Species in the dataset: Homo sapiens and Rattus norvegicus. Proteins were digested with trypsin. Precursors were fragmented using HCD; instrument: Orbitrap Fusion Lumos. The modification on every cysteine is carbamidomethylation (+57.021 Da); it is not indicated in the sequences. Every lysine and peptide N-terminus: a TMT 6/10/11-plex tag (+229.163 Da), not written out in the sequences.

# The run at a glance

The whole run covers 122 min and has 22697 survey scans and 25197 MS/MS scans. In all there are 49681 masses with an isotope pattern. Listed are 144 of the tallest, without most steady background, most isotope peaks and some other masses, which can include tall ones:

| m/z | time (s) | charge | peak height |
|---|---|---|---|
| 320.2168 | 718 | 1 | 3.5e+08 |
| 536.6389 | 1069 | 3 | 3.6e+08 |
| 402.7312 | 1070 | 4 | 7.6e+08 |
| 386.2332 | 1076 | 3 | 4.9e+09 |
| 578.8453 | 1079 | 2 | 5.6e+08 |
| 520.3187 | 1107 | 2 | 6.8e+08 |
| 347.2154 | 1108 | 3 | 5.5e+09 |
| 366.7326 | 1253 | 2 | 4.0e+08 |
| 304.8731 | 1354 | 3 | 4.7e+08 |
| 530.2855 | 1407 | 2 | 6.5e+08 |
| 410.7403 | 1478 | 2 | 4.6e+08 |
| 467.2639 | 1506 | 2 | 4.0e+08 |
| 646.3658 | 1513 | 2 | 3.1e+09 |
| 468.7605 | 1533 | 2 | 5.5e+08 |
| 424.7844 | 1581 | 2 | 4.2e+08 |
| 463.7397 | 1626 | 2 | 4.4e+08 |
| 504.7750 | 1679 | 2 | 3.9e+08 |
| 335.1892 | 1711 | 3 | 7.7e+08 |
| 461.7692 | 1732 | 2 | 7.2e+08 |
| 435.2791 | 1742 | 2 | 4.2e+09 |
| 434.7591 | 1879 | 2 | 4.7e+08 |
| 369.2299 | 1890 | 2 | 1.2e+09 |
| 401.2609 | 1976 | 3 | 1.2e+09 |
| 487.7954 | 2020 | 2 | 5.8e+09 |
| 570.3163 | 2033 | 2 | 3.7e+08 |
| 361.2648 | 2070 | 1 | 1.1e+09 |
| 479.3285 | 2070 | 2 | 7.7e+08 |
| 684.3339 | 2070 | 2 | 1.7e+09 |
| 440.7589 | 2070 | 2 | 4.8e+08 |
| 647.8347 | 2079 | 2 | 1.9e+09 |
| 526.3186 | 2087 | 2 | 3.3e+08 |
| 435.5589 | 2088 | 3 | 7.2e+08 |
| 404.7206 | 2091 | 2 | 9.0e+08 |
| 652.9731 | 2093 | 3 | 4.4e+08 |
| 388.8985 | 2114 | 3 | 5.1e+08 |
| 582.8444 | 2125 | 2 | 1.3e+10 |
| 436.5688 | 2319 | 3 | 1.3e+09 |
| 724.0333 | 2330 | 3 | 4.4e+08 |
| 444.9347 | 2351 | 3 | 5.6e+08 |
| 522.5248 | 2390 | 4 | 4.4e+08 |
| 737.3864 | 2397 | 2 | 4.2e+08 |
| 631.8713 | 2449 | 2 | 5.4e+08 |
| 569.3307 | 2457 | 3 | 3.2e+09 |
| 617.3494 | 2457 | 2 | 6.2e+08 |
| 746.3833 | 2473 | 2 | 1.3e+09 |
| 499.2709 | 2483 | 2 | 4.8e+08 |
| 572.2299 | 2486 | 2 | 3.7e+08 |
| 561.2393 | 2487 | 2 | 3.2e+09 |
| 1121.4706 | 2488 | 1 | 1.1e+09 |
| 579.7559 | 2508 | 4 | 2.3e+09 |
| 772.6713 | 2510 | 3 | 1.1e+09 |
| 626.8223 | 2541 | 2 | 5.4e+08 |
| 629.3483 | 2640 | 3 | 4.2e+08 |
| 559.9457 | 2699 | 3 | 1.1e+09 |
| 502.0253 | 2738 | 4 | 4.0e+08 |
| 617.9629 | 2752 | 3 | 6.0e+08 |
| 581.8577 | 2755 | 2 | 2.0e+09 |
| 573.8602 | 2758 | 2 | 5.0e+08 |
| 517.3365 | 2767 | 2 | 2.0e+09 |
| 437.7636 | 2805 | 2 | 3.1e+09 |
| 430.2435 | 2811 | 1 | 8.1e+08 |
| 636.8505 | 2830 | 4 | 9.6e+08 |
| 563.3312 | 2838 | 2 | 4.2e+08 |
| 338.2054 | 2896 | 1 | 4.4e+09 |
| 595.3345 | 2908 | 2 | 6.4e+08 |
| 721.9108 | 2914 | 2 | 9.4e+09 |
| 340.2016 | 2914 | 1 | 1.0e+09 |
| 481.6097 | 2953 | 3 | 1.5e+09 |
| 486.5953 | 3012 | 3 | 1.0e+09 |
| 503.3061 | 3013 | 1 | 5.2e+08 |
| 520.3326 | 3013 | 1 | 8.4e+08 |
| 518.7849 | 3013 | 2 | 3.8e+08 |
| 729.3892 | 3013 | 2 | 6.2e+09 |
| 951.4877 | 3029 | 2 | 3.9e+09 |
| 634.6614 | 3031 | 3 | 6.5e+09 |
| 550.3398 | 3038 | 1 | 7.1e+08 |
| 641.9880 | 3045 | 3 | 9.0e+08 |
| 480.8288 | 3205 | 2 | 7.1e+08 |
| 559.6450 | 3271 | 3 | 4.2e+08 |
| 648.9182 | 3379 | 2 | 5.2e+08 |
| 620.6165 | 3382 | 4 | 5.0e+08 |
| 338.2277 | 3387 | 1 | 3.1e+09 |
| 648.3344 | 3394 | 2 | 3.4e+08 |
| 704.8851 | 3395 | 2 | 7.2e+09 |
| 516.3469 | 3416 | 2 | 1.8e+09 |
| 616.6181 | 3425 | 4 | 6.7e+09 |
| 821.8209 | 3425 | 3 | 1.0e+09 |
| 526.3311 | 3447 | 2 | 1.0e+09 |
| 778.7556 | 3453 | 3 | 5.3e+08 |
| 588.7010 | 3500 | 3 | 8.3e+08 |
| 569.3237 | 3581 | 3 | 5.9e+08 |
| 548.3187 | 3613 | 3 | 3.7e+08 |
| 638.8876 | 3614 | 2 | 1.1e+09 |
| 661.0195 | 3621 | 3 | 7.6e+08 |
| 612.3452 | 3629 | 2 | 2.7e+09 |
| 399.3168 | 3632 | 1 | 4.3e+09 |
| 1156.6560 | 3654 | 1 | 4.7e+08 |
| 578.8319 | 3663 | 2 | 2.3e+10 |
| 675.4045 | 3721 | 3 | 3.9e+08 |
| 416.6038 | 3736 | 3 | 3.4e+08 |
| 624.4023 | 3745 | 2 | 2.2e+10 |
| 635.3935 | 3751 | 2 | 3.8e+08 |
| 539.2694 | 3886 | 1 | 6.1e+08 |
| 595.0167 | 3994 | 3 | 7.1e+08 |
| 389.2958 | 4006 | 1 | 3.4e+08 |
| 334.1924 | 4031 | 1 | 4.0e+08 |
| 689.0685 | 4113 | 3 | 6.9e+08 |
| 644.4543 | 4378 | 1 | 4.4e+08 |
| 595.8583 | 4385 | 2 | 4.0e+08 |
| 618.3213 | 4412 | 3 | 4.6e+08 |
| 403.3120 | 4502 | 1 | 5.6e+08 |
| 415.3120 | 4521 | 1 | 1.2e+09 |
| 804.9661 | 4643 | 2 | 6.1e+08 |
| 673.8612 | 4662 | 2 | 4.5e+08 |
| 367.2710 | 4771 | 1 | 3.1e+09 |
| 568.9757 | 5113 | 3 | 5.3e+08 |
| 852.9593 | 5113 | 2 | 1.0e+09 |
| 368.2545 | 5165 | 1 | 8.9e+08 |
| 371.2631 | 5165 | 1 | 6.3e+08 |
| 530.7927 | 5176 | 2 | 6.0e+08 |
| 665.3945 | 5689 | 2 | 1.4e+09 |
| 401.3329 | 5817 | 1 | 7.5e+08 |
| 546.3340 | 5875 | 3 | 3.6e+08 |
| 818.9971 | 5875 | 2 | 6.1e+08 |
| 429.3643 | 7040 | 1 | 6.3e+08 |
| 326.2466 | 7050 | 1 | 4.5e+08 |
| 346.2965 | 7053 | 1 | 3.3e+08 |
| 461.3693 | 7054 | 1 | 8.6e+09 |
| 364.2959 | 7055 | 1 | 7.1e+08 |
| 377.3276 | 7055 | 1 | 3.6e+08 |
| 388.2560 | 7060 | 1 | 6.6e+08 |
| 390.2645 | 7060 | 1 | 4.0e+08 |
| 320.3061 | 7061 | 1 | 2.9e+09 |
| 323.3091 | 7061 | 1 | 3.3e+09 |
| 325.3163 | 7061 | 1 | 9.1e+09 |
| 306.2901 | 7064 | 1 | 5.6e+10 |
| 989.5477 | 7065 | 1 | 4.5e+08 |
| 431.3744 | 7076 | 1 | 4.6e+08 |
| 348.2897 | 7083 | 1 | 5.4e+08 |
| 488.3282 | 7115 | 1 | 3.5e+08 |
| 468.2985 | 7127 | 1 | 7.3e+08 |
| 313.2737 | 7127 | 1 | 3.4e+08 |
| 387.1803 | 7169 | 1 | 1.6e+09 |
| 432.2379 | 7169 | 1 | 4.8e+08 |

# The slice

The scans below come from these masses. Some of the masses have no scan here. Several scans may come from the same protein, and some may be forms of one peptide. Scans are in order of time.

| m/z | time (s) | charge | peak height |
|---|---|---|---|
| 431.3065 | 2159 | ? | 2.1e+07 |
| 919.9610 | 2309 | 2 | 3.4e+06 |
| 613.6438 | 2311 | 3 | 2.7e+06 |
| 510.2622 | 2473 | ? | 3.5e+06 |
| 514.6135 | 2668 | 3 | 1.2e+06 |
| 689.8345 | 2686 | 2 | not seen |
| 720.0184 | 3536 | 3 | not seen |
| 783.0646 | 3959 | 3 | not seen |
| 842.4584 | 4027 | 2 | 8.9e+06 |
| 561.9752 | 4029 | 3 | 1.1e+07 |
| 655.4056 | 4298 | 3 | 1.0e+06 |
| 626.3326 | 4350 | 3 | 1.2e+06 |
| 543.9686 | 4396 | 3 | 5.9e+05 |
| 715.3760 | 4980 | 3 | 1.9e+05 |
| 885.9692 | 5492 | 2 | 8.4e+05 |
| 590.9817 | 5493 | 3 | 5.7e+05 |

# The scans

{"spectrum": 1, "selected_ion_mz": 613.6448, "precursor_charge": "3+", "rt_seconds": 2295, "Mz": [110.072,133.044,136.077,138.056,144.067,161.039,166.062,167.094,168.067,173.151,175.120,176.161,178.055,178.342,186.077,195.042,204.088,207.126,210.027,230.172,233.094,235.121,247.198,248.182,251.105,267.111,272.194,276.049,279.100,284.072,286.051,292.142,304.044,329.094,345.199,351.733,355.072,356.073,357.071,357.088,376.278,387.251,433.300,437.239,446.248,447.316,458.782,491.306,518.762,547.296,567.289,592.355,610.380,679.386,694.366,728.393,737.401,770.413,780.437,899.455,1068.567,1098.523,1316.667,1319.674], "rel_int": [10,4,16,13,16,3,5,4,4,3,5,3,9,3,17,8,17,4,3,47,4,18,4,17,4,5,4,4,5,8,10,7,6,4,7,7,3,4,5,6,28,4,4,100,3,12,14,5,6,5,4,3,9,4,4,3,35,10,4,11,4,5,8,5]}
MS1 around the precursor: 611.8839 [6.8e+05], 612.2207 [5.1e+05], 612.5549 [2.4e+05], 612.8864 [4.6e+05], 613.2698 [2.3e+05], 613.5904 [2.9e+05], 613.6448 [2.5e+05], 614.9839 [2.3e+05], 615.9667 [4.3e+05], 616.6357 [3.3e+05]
Proposed peptide: DTTFTSTDK plus O-linked sugar of composition HexNAc1Hex1 (+365.132 Da), site not determined (90%)
Source protein: Oligodendrocyte-myelin glycoprotein (OMG, P23515, Homo sapiens)
Marked peaks: 138.056 ox HexNAc fragment; 144.067 ox HexNAc fragment; 168.067 ox HexNAc-2H2O; 186.077 ox HexNAc-H2O; 204.088 ox HexNAc; 230.172 cleaved tag; 345.199 b_1+; 376.278 y_1+; 446.248 b_2+; 491.306 y_2+; 547.296 b_3+; 592.355 y_3+; 679.386 y_4+; 694.366 b_4+; 737.401 Y0++; 780.437 y_5+; 1098.523 b_8+

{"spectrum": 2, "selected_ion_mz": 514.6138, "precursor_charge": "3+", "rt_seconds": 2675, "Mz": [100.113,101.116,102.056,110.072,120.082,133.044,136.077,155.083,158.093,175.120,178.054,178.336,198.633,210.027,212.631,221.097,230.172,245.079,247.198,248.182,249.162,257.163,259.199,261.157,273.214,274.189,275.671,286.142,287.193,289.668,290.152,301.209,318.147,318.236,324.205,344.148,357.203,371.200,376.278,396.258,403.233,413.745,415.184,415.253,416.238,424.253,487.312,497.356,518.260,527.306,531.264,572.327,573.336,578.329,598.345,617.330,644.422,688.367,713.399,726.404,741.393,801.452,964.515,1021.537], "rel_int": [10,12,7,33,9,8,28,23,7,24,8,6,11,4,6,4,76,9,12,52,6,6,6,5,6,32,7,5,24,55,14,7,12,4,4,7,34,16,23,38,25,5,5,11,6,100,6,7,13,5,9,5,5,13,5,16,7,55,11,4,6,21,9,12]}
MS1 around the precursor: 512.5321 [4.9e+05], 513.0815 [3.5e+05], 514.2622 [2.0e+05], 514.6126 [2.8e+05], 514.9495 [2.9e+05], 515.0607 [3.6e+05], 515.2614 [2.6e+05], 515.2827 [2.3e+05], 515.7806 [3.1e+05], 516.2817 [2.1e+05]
Proposed peptide: GHPGYIAVDEVR (99%)
Source protein: Receptor-type tyrosine-protein phosphatase T (PTPRT, O14522, Homo sapiens)
Marked peaks: 102.056 imm. E; 110.072 imm. H; 136.077 imm. Y; 155.083 internal-PG; 158.093 y_1-NH3+; 175.120 y_1+; 212.631 b_2++; 230.172 cleaved tag; 245.079 internal-DE; 257.163 y_2-NH3+; 259.199 a_1+; 261.157 b_3++; 274.189 y_2+; 286.142 internal-AVD; 287.193 b_1+; 289.668 b_4++; 318.147 internal-PGY; 344.148 internal-VDE; 371.200 b_5++; 396.258 a_2+; 403.233 y_3+; 415.184 internal-AVDE; 424.253 b_2+; 518.260 y_4+; 578.329 b_4+; 617.330 y_5+; 688.367 y_6+; 713.399 a_5+; 741.393 b_5+; 801.452 y_7+; 964.515 y_8+; 1021.537 y_9+

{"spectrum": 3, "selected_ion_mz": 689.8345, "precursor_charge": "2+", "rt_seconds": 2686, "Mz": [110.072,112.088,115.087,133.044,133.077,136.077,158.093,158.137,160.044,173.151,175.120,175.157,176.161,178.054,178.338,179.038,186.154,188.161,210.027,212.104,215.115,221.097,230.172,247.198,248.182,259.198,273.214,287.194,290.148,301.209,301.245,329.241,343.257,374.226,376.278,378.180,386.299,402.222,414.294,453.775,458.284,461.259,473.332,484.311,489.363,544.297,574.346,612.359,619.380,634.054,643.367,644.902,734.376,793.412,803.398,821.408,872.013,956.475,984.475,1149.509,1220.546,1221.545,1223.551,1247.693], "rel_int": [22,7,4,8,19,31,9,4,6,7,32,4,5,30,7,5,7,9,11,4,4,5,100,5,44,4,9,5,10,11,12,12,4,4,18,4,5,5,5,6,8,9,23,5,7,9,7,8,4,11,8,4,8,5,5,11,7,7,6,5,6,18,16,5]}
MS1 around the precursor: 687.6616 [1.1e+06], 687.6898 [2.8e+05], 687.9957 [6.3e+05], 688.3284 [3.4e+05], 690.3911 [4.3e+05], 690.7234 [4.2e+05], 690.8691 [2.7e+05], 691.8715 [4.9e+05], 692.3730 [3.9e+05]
Proposed peptide: GSSLCSYYGR (99%)
Source protein: Chondroitin sulfate synthase 3 (CHSY3, Q70JA7, Homo sapiens)
Marked peaks: 112.088 imm. R-NH3; 133.044 imm. C(cam); 136.077 imm. Y; 158.093 y_1-NH3+; 175.120 y_1+; 215.115 y_2-NH3+; 230.172 cleaved tag; 259.198 a_1+; 287.194 b_1+; 374.226 b_2+; 378.180 y_3-NH3+; 461.259 b_3+; 574.346 b_4+; 734.376 b_5+; 793.412 a_6+; 803.398 b_6-H2O+; 821.408 b_6+; 956.475 a_7+; 984.475 b_7+

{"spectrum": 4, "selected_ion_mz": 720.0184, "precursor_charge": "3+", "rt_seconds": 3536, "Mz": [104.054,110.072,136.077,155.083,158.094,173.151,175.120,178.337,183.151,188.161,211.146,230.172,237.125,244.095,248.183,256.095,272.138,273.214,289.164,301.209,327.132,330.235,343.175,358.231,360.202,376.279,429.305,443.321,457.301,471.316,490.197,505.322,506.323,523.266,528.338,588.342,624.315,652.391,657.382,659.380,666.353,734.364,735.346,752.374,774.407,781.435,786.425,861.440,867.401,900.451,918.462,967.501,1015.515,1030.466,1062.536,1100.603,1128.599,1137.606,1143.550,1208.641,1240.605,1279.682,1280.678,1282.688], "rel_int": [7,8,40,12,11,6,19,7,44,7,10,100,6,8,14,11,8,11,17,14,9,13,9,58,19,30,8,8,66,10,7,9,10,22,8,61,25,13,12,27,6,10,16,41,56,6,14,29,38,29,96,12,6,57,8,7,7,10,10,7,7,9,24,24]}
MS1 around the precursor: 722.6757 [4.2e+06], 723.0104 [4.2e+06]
Proposed peptide: QVMADSGPIYDQTYAGGR (99%)
Source protein: Thrombospondin-2 (THBS2, P35442, Homo sapiens)
Marked peaks: 104.054 imm. M; 136.077 imm. Y; 155.083 internal-GP; 158.094 y_1-NH3+; 175.120 y_1+; 183.151 internal-PI-CO; 211.146 internal-PI; 230.172 cleaved tag; 244.095 internal-DQ; 272.138 y_3-NH3+; 289.164 y_3+; 330.235 a_1+; 343.175 y_4-NH3+; 358.231 b_1+; 360.202 y_4+; 429.305 a_2+; 457.301 b_2+; 523.266 y_5+; 588.342 b_3+; 624.315 y_6+; 659.380 b_4+; 734.364 y_7-H2O+; 735.346 y_7-NH3+; 752.374 y_7+; 774.407 b_5+; 861.440 b_6+; 867.401 y_8+; 900.451 b_7-H2O+; 918.462 b_7+; 1015.515 b_8+; 1030.466 y_9+; 1100.603 a_9+; 1128.599 b_9+; 1143.550 y_10+; 1240.605 y_11+

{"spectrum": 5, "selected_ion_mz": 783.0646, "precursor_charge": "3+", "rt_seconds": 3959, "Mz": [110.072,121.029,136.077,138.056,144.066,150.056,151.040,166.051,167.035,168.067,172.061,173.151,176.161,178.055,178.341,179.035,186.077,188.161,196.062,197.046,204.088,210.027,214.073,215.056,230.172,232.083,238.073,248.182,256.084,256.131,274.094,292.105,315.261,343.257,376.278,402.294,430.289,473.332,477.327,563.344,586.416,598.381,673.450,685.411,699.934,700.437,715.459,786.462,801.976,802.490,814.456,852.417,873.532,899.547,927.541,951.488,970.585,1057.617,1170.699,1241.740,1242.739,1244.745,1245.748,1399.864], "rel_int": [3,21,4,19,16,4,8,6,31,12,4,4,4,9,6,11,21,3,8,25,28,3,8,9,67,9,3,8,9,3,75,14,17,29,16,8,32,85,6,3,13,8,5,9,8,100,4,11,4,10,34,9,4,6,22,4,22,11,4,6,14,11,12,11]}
Proposed peptide: LSPASELPK + O-linked sugar of composition HexNAc1Hex1NeuAc2 (+947.323 Da) (site open) (90%)
Source protein: Chondroitin sulfate proteoglycan 5 (CSPG5, O95196, Homo sapiens)
Marked peaks: 138.056 ox HexNAc fragment; 144.066 ox HexNAc fragment; 168.067 ox HexNAc-2H2O; 186.077 ox HexNAc-H2O; 204.088 ox HexNAc; 230.172 cleaved tag; 256.131 internal-SPA; 274.094 ox NeuAc-H2O; 292.105 ox NeuAc; 315.261 a_1+; 343.257 b_1+; 376.278 y_1+; 402.294 a_2+; 430.289 b_2+; 473.332 y_2+; 586.416 y_3+; 598.381 b_4+; 685.411 b_5+; 700.437 Y0++; 715.459 y_4+; 786.462 a_6+; 801.976 Y1++; 802.490 y_5+; 814.456 b_6+; 873.532 y_6+; 899.547 a_7+; 927.541 b_7+; 970.585 y_7+; 1057.617 y_8+; 1399.864 Y0+

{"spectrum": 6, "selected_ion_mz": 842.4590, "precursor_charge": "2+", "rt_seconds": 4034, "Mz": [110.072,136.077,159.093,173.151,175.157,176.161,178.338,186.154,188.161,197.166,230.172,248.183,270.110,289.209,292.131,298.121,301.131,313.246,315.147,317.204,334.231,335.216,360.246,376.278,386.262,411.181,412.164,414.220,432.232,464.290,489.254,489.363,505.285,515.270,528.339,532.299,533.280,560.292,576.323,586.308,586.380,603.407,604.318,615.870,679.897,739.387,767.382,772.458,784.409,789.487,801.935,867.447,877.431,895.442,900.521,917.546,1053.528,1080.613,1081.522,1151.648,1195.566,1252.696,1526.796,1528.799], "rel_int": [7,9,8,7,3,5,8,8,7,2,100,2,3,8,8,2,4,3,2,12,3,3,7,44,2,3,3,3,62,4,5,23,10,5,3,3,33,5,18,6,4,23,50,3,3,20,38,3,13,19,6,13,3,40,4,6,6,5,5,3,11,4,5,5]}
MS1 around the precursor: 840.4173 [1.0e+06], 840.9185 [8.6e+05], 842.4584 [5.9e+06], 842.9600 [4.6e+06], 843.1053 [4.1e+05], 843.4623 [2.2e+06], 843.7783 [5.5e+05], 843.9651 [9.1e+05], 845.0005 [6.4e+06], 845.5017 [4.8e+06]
Proposed peptide: SDTAYQWNLK (99%)
Source protein: Oligodendrocyte-myelin glycoprotein (OMG, P23515, Homo sapiens)
Marked peaks: 136.077 imm. Y; 159.093 imm. W; 230.172 cleaved tag; 289.209 a_1+; 292.131 internal-YQ; 301.131 internal-WN; 315.147 internal-QW; 317.204 b_1+; 376.278 y_1+; 414.220 b_2-H2O+; 432.232 b_2+; 489.363 y_2+; 505.285 a_3+; 515.270 b_3-H2O+; 532.299 y_6-NH3++; 533.280 b_3+; 576.323 y_7++; 586.308 b_4-H2O+; 586.380 y_3-NH3+; 603.407 y_3+; 604.318 b_4+; 739.387 a_5+; 767.382 b_5+; 772.458 y_4-NH3+; 789.487 y_4+; 867.447 a_6+; 877.431 b_6-H2O+; 895.442 b_6+; 900.521 y_5-NH3+; 917.546 y_5+; 1053.528 a_7+; 1080.613 y_6+; 1081.522 b_7+; 1151.648 y_7+; 1195.566 b_8+; 1252.696 y_8+

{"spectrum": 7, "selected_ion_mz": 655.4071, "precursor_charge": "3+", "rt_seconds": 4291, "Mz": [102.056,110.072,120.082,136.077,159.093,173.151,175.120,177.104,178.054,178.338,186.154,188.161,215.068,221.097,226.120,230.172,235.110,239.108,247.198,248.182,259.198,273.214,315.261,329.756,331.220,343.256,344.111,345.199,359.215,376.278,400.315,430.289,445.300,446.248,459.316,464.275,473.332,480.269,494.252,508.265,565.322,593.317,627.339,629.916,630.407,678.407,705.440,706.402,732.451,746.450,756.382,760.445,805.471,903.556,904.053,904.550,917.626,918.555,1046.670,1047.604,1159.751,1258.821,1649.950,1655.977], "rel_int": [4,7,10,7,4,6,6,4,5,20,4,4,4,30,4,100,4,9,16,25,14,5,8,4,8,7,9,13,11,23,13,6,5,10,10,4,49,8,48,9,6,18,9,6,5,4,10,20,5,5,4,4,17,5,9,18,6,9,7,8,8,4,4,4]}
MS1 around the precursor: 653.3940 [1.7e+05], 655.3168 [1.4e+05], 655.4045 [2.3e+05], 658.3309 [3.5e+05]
Proposed peptide: ESFIVLESKPK (99%)
Source protein: Vitrin (VIT, Q6UXI7, Homo sapiens)
Marked peaks: 102.056 imm. E; 120.082 imm. F; 230.172 cleaved tag; 331.220 a_1+; 359.215 b_1+; 376.278 y_1+; 446.248 b_2+; 459.316 y_4++; 473.332 y_2+; 565.322 a_3+; 593.317 b_3+; 629.916 y_7++; 678.407 a_4+; 706.402 b_4+; 746.450 b_9++; 805.471 b_5+; 917.626 y_4+; 918.555 b_6+; 1046.670 y_5+; 1047.604 b_7+; 1159.751 y_6+; 1258.821 y_7+

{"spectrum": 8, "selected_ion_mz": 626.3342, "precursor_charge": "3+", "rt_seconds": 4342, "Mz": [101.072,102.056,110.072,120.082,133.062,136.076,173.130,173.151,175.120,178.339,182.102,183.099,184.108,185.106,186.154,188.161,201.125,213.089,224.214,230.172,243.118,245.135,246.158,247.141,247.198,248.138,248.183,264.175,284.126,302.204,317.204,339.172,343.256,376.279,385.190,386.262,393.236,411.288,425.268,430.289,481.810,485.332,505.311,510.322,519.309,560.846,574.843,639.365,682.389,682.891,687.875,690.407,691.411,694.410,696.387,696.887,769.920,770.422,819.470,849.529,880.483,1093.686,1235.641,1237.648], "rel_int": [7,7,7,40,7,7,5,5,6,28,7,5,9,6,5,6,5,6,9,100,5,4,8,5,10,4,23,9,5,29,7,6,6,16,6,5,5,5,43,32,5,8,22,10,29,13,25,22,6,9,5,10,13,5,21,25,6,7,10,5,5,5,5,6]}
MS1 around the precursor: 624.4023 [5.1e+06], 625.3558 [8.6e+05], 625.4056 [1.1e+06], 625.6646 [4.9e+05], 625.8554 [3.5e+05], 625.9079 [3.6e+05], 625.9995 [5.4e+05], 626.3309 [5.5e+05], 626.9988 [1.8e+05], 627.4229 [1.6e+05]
Proposed peptide: no confident match

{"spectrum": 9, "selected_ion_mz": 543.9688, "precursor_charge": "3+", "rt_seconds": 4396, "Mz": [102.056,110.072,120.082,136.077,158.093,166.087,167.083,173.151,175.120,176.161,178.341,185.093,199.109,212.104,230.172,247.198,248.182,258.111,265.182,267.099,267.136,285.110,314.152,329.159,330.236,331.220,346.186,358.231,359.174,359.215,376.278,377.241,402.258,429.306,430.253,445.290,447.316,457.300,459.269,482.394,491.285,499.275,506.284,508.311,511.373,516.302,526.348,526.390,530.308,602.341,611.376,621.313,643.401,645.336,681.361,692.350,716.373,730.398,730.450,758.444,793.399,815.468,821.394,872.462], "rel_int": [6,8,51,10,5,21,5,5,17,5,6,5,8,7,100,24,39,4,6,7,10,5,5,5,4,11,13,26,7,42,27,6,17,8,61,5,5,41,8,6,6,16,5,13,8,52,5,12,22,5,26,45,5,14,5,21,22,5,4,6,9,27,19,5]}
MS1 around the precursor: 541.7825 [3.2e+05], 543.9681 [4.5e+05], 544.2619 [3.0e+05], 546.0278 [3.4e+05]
Proposed peptide: QVPGFGVADALGNR (99%)
Source protein: Dermokine (DMKN, Q6E0U4, Homo sapiens)
Marked peaks: 120.082 imm. F; 158.093 y_1-NH3+; 175.120 y_1+; 230.172 cleaved tag; 258.111 internal-ADA; 329.159 y_3-NH3+; 330.236 a_1+; 346.186 y_3+; 358.231 b_1+; 359.174 internal-PGFG; 429.306 a_2+; 457.300 b_2+; 459.269 y_4+; 530.308 y_5+; 611.376 b_4+; 645.336 y_6+; 716.373 y_7+; 730.450 a_5+; 758.444 b_5+; 815.468 b_6+; 872.462 y_9+

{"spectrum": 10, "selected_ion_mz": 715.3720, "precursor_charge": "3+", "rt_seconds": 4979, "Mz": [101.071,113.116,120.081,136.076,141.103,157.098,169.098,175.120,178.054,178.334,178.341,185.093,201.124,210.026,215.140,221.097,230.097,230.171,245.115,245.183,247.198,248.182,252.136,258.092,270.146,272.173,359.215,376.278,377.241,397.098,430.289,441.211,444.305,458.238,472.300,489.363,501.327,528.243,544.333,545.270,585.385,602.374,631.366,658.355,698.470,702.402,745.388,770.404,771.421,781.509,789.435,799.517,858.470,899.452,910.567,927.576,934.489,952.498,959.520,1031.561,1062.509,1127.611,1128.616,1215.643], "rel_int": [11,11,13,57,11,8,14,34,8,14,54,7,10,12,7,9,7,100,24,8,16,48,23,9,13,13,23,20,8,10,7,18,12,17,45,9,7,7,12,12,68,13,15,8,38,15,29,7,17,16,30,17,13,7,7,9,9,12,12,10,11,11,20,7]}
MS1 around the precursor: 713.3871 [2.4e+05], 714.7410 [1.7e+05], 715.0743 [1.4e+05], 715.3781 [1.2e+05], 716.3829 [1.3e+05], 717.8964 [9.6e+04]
Proposed peptide: SLNSASYLYEVMERPR (99%)
Source protein: Chondroitin sulfate proteoglycan 4 (CSPG4, Q6UVK1, Homo sapiens)
Marked peaks: 136.076 imm. Y; 175.120 y_1+; 230.171 cleaved tag; 272.173 y_2+; 430.289 b_2+; 544.333 b_3+; 631.366 b_4+; 702.402 b_5+; 770.404 y_6-NH3+; 771.421 b_6-H2O+; 789.435 b_6+; 899.452 y_7-NH3+; 934.489 b_7-H2O+; 952.498 b_7+; 1062.509 y_8-NH3+

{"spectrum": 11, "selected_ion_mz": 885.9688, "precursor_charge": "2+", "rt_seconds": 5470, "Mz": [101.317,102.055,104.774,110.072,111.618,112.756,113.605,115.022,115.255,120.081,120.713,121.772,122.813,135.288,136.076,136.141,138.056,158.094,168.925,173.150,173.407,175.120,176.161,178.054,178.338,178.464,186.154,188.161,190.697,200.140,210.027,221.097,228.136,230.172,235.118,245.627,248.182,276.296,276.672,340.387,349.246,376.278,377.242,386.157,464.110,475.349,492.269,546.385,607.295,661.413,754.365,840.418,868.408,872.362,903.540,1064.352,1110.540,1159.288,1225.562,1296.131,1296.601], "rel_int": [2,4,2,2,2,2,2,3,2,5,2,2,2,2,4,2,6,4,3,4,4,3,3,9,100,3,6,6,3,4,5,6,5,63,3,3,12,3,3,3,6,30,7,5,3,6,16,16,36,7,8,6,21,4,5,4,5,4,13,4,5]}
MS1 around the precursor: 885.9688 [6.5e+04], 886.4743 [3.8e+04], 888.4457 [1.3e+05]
Proposed peptide: FDDFNLEDAVK (99%)
Source protein: CD99 antigen-like protein 2 (CD99L2, Q8TCZ2, Homo sapiens)
Marked peaks: 102.055 imm. E; 120.081 imm. F; 230.172 cleaved tag; 349.246 a_1+; 376.278 y_1+; 377.242 b_1+; 475.349 y_2+; 492.269 b_2+; 546.385 y_3+; 607.295 b_3+; 661.413 y_4+; 754.365 b_4+; 840.418 a_5+; 868.408 b_5+; 903.540 y_6+; 1110.540 b_7+; 1225.562 b_8+; 1296.601 b_9+

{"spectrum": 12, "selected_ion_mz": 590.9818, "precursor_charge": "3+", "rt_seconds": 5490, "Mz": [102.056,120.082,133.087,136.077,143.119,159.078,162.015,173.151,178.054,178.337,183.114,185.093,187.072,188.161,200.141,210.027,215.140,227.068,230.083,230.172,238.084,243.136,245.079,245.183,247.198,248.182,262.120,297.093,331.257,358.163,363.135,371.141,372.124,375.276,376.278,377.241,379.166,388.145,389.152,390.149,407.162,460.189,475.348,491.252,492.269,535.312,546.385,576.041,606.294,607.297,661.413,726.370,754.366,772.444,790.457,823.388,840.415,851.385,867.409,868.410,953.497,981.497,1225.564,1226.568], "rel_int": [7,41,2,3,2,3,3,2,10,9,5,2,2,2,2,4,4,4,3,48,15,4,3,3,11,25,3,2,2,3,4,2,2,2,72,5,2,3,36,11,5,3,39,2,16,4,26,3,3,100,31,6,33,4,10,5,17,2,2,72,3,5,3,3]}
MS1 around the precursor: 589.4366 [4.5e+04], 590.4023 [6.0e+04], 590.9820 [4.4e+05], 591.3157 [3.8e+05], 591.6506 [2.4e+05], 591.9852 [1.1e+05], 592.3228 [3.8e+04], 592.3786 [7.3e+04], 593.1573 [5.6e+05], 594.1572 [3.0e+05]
Same neutral mass as scan 11, in a different charge state and at about the same time. Recurring here: scan 11's b_3+, b_4+, b_5+, b_8+, y_1+, y_2+, y_3+ and y_4+.
Proposed peptide: FDDFNLEDAVK (99%)
Source protein: CD99 antigen-like protein 2 (CD99L2, Q8TCZ2, Homo sapiens)
Marked peaks: 102.056 imm. E; 120.082 imm. F; 159.078 internal-DA-CO; 187.072 internal-DA; 215.140 internal-LE-CO; 227.068 internal-ED-H2O; 230.172 cleaved tag; 243.136 internal-LE; 245.079 internal-ED; 262.120 internal-FN; 358.163 internal-LED; 376.278 y_1+; 377.241 b_1+; 475.348 y_2+; 492.269 b_2+; 546.385 y_3+; 607.297 b_3+; 661.413 y_4+; 726.370 a_4+; 754.366 b_4+; 772.444 y_5-H2O+; 790.457 y_5+; 840.415 a_5+; 851.385 b_5-NH3+; 868.410 b_5+; 953.497 a_6+; 981.497 b_6+; 1225.564 b_8+; 1226.568 b_8+ 13C

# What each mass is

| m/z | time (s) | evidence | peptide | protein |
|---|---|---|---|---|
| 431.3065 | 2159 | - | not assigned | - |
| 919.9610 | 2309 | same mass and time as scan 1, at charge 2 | DTTFTSTDK plus O-linked sugar of composition HexNAc1Hex1 (+365.132 Da), site not determined | OMG |
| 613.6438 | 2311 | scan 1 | DTTFTSTDK + O-linked sugar of composition HexNAc1Hex1 (+365.132 Da) (site open) | OMG |
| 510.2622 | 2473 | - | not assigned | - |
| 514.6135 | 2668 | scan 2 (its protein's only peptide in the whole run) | GHPGYIAVDEVR | PTPRT (rests on one peptide) |
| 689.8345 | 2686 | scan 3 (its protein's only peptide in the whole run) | GSSLCSYYGR | CHSY3 (rests on one peptide) |
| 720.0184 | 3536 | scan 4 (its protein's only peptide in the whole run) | QVMADSGPIYDQTYAGGR | THBS2 (rests on one peptide) |
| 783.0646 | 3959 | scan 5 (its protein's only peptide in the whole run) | LSPASELPK, carrying O-linked sugar of composition HexNAc1Hex1NeuAc2 (+947.323 Da) at an undetermined site | CSPG5 (rests on one peptide) |
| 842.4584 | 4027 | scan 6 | SDTAYQWNLK | OMG |
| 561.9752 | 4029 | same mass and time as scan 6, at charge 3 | SDTAYQWNLK | OMG |
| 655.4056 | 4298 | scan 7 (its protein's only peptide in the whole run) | ESFIVLESKPK | VIT (rests on one peptide) |
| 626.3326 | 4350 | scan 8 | not assigned | - |
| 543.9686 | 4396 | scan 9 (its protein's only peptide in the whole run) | QVPGFGVADALGNR | DMKN (rests on one peptide) |
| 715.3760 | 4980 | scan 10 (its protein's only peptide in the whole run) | SLNSASYLYEVMERPR | CSPG4 (rests on one peptide) |
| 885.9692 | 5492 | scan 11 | FDDFNLEDAVK | CD99L2 |
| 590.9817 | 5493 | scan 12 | FDDFNLEDAVK | CD99L2 |

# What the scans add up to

- Scans 1 and 6: 2 peptides of Oligodendrocyte-myelin glycoprotein (OMG, P23515, Homo sapiens). These scans cover residues 117-126 and 321-329 of its 440 residues.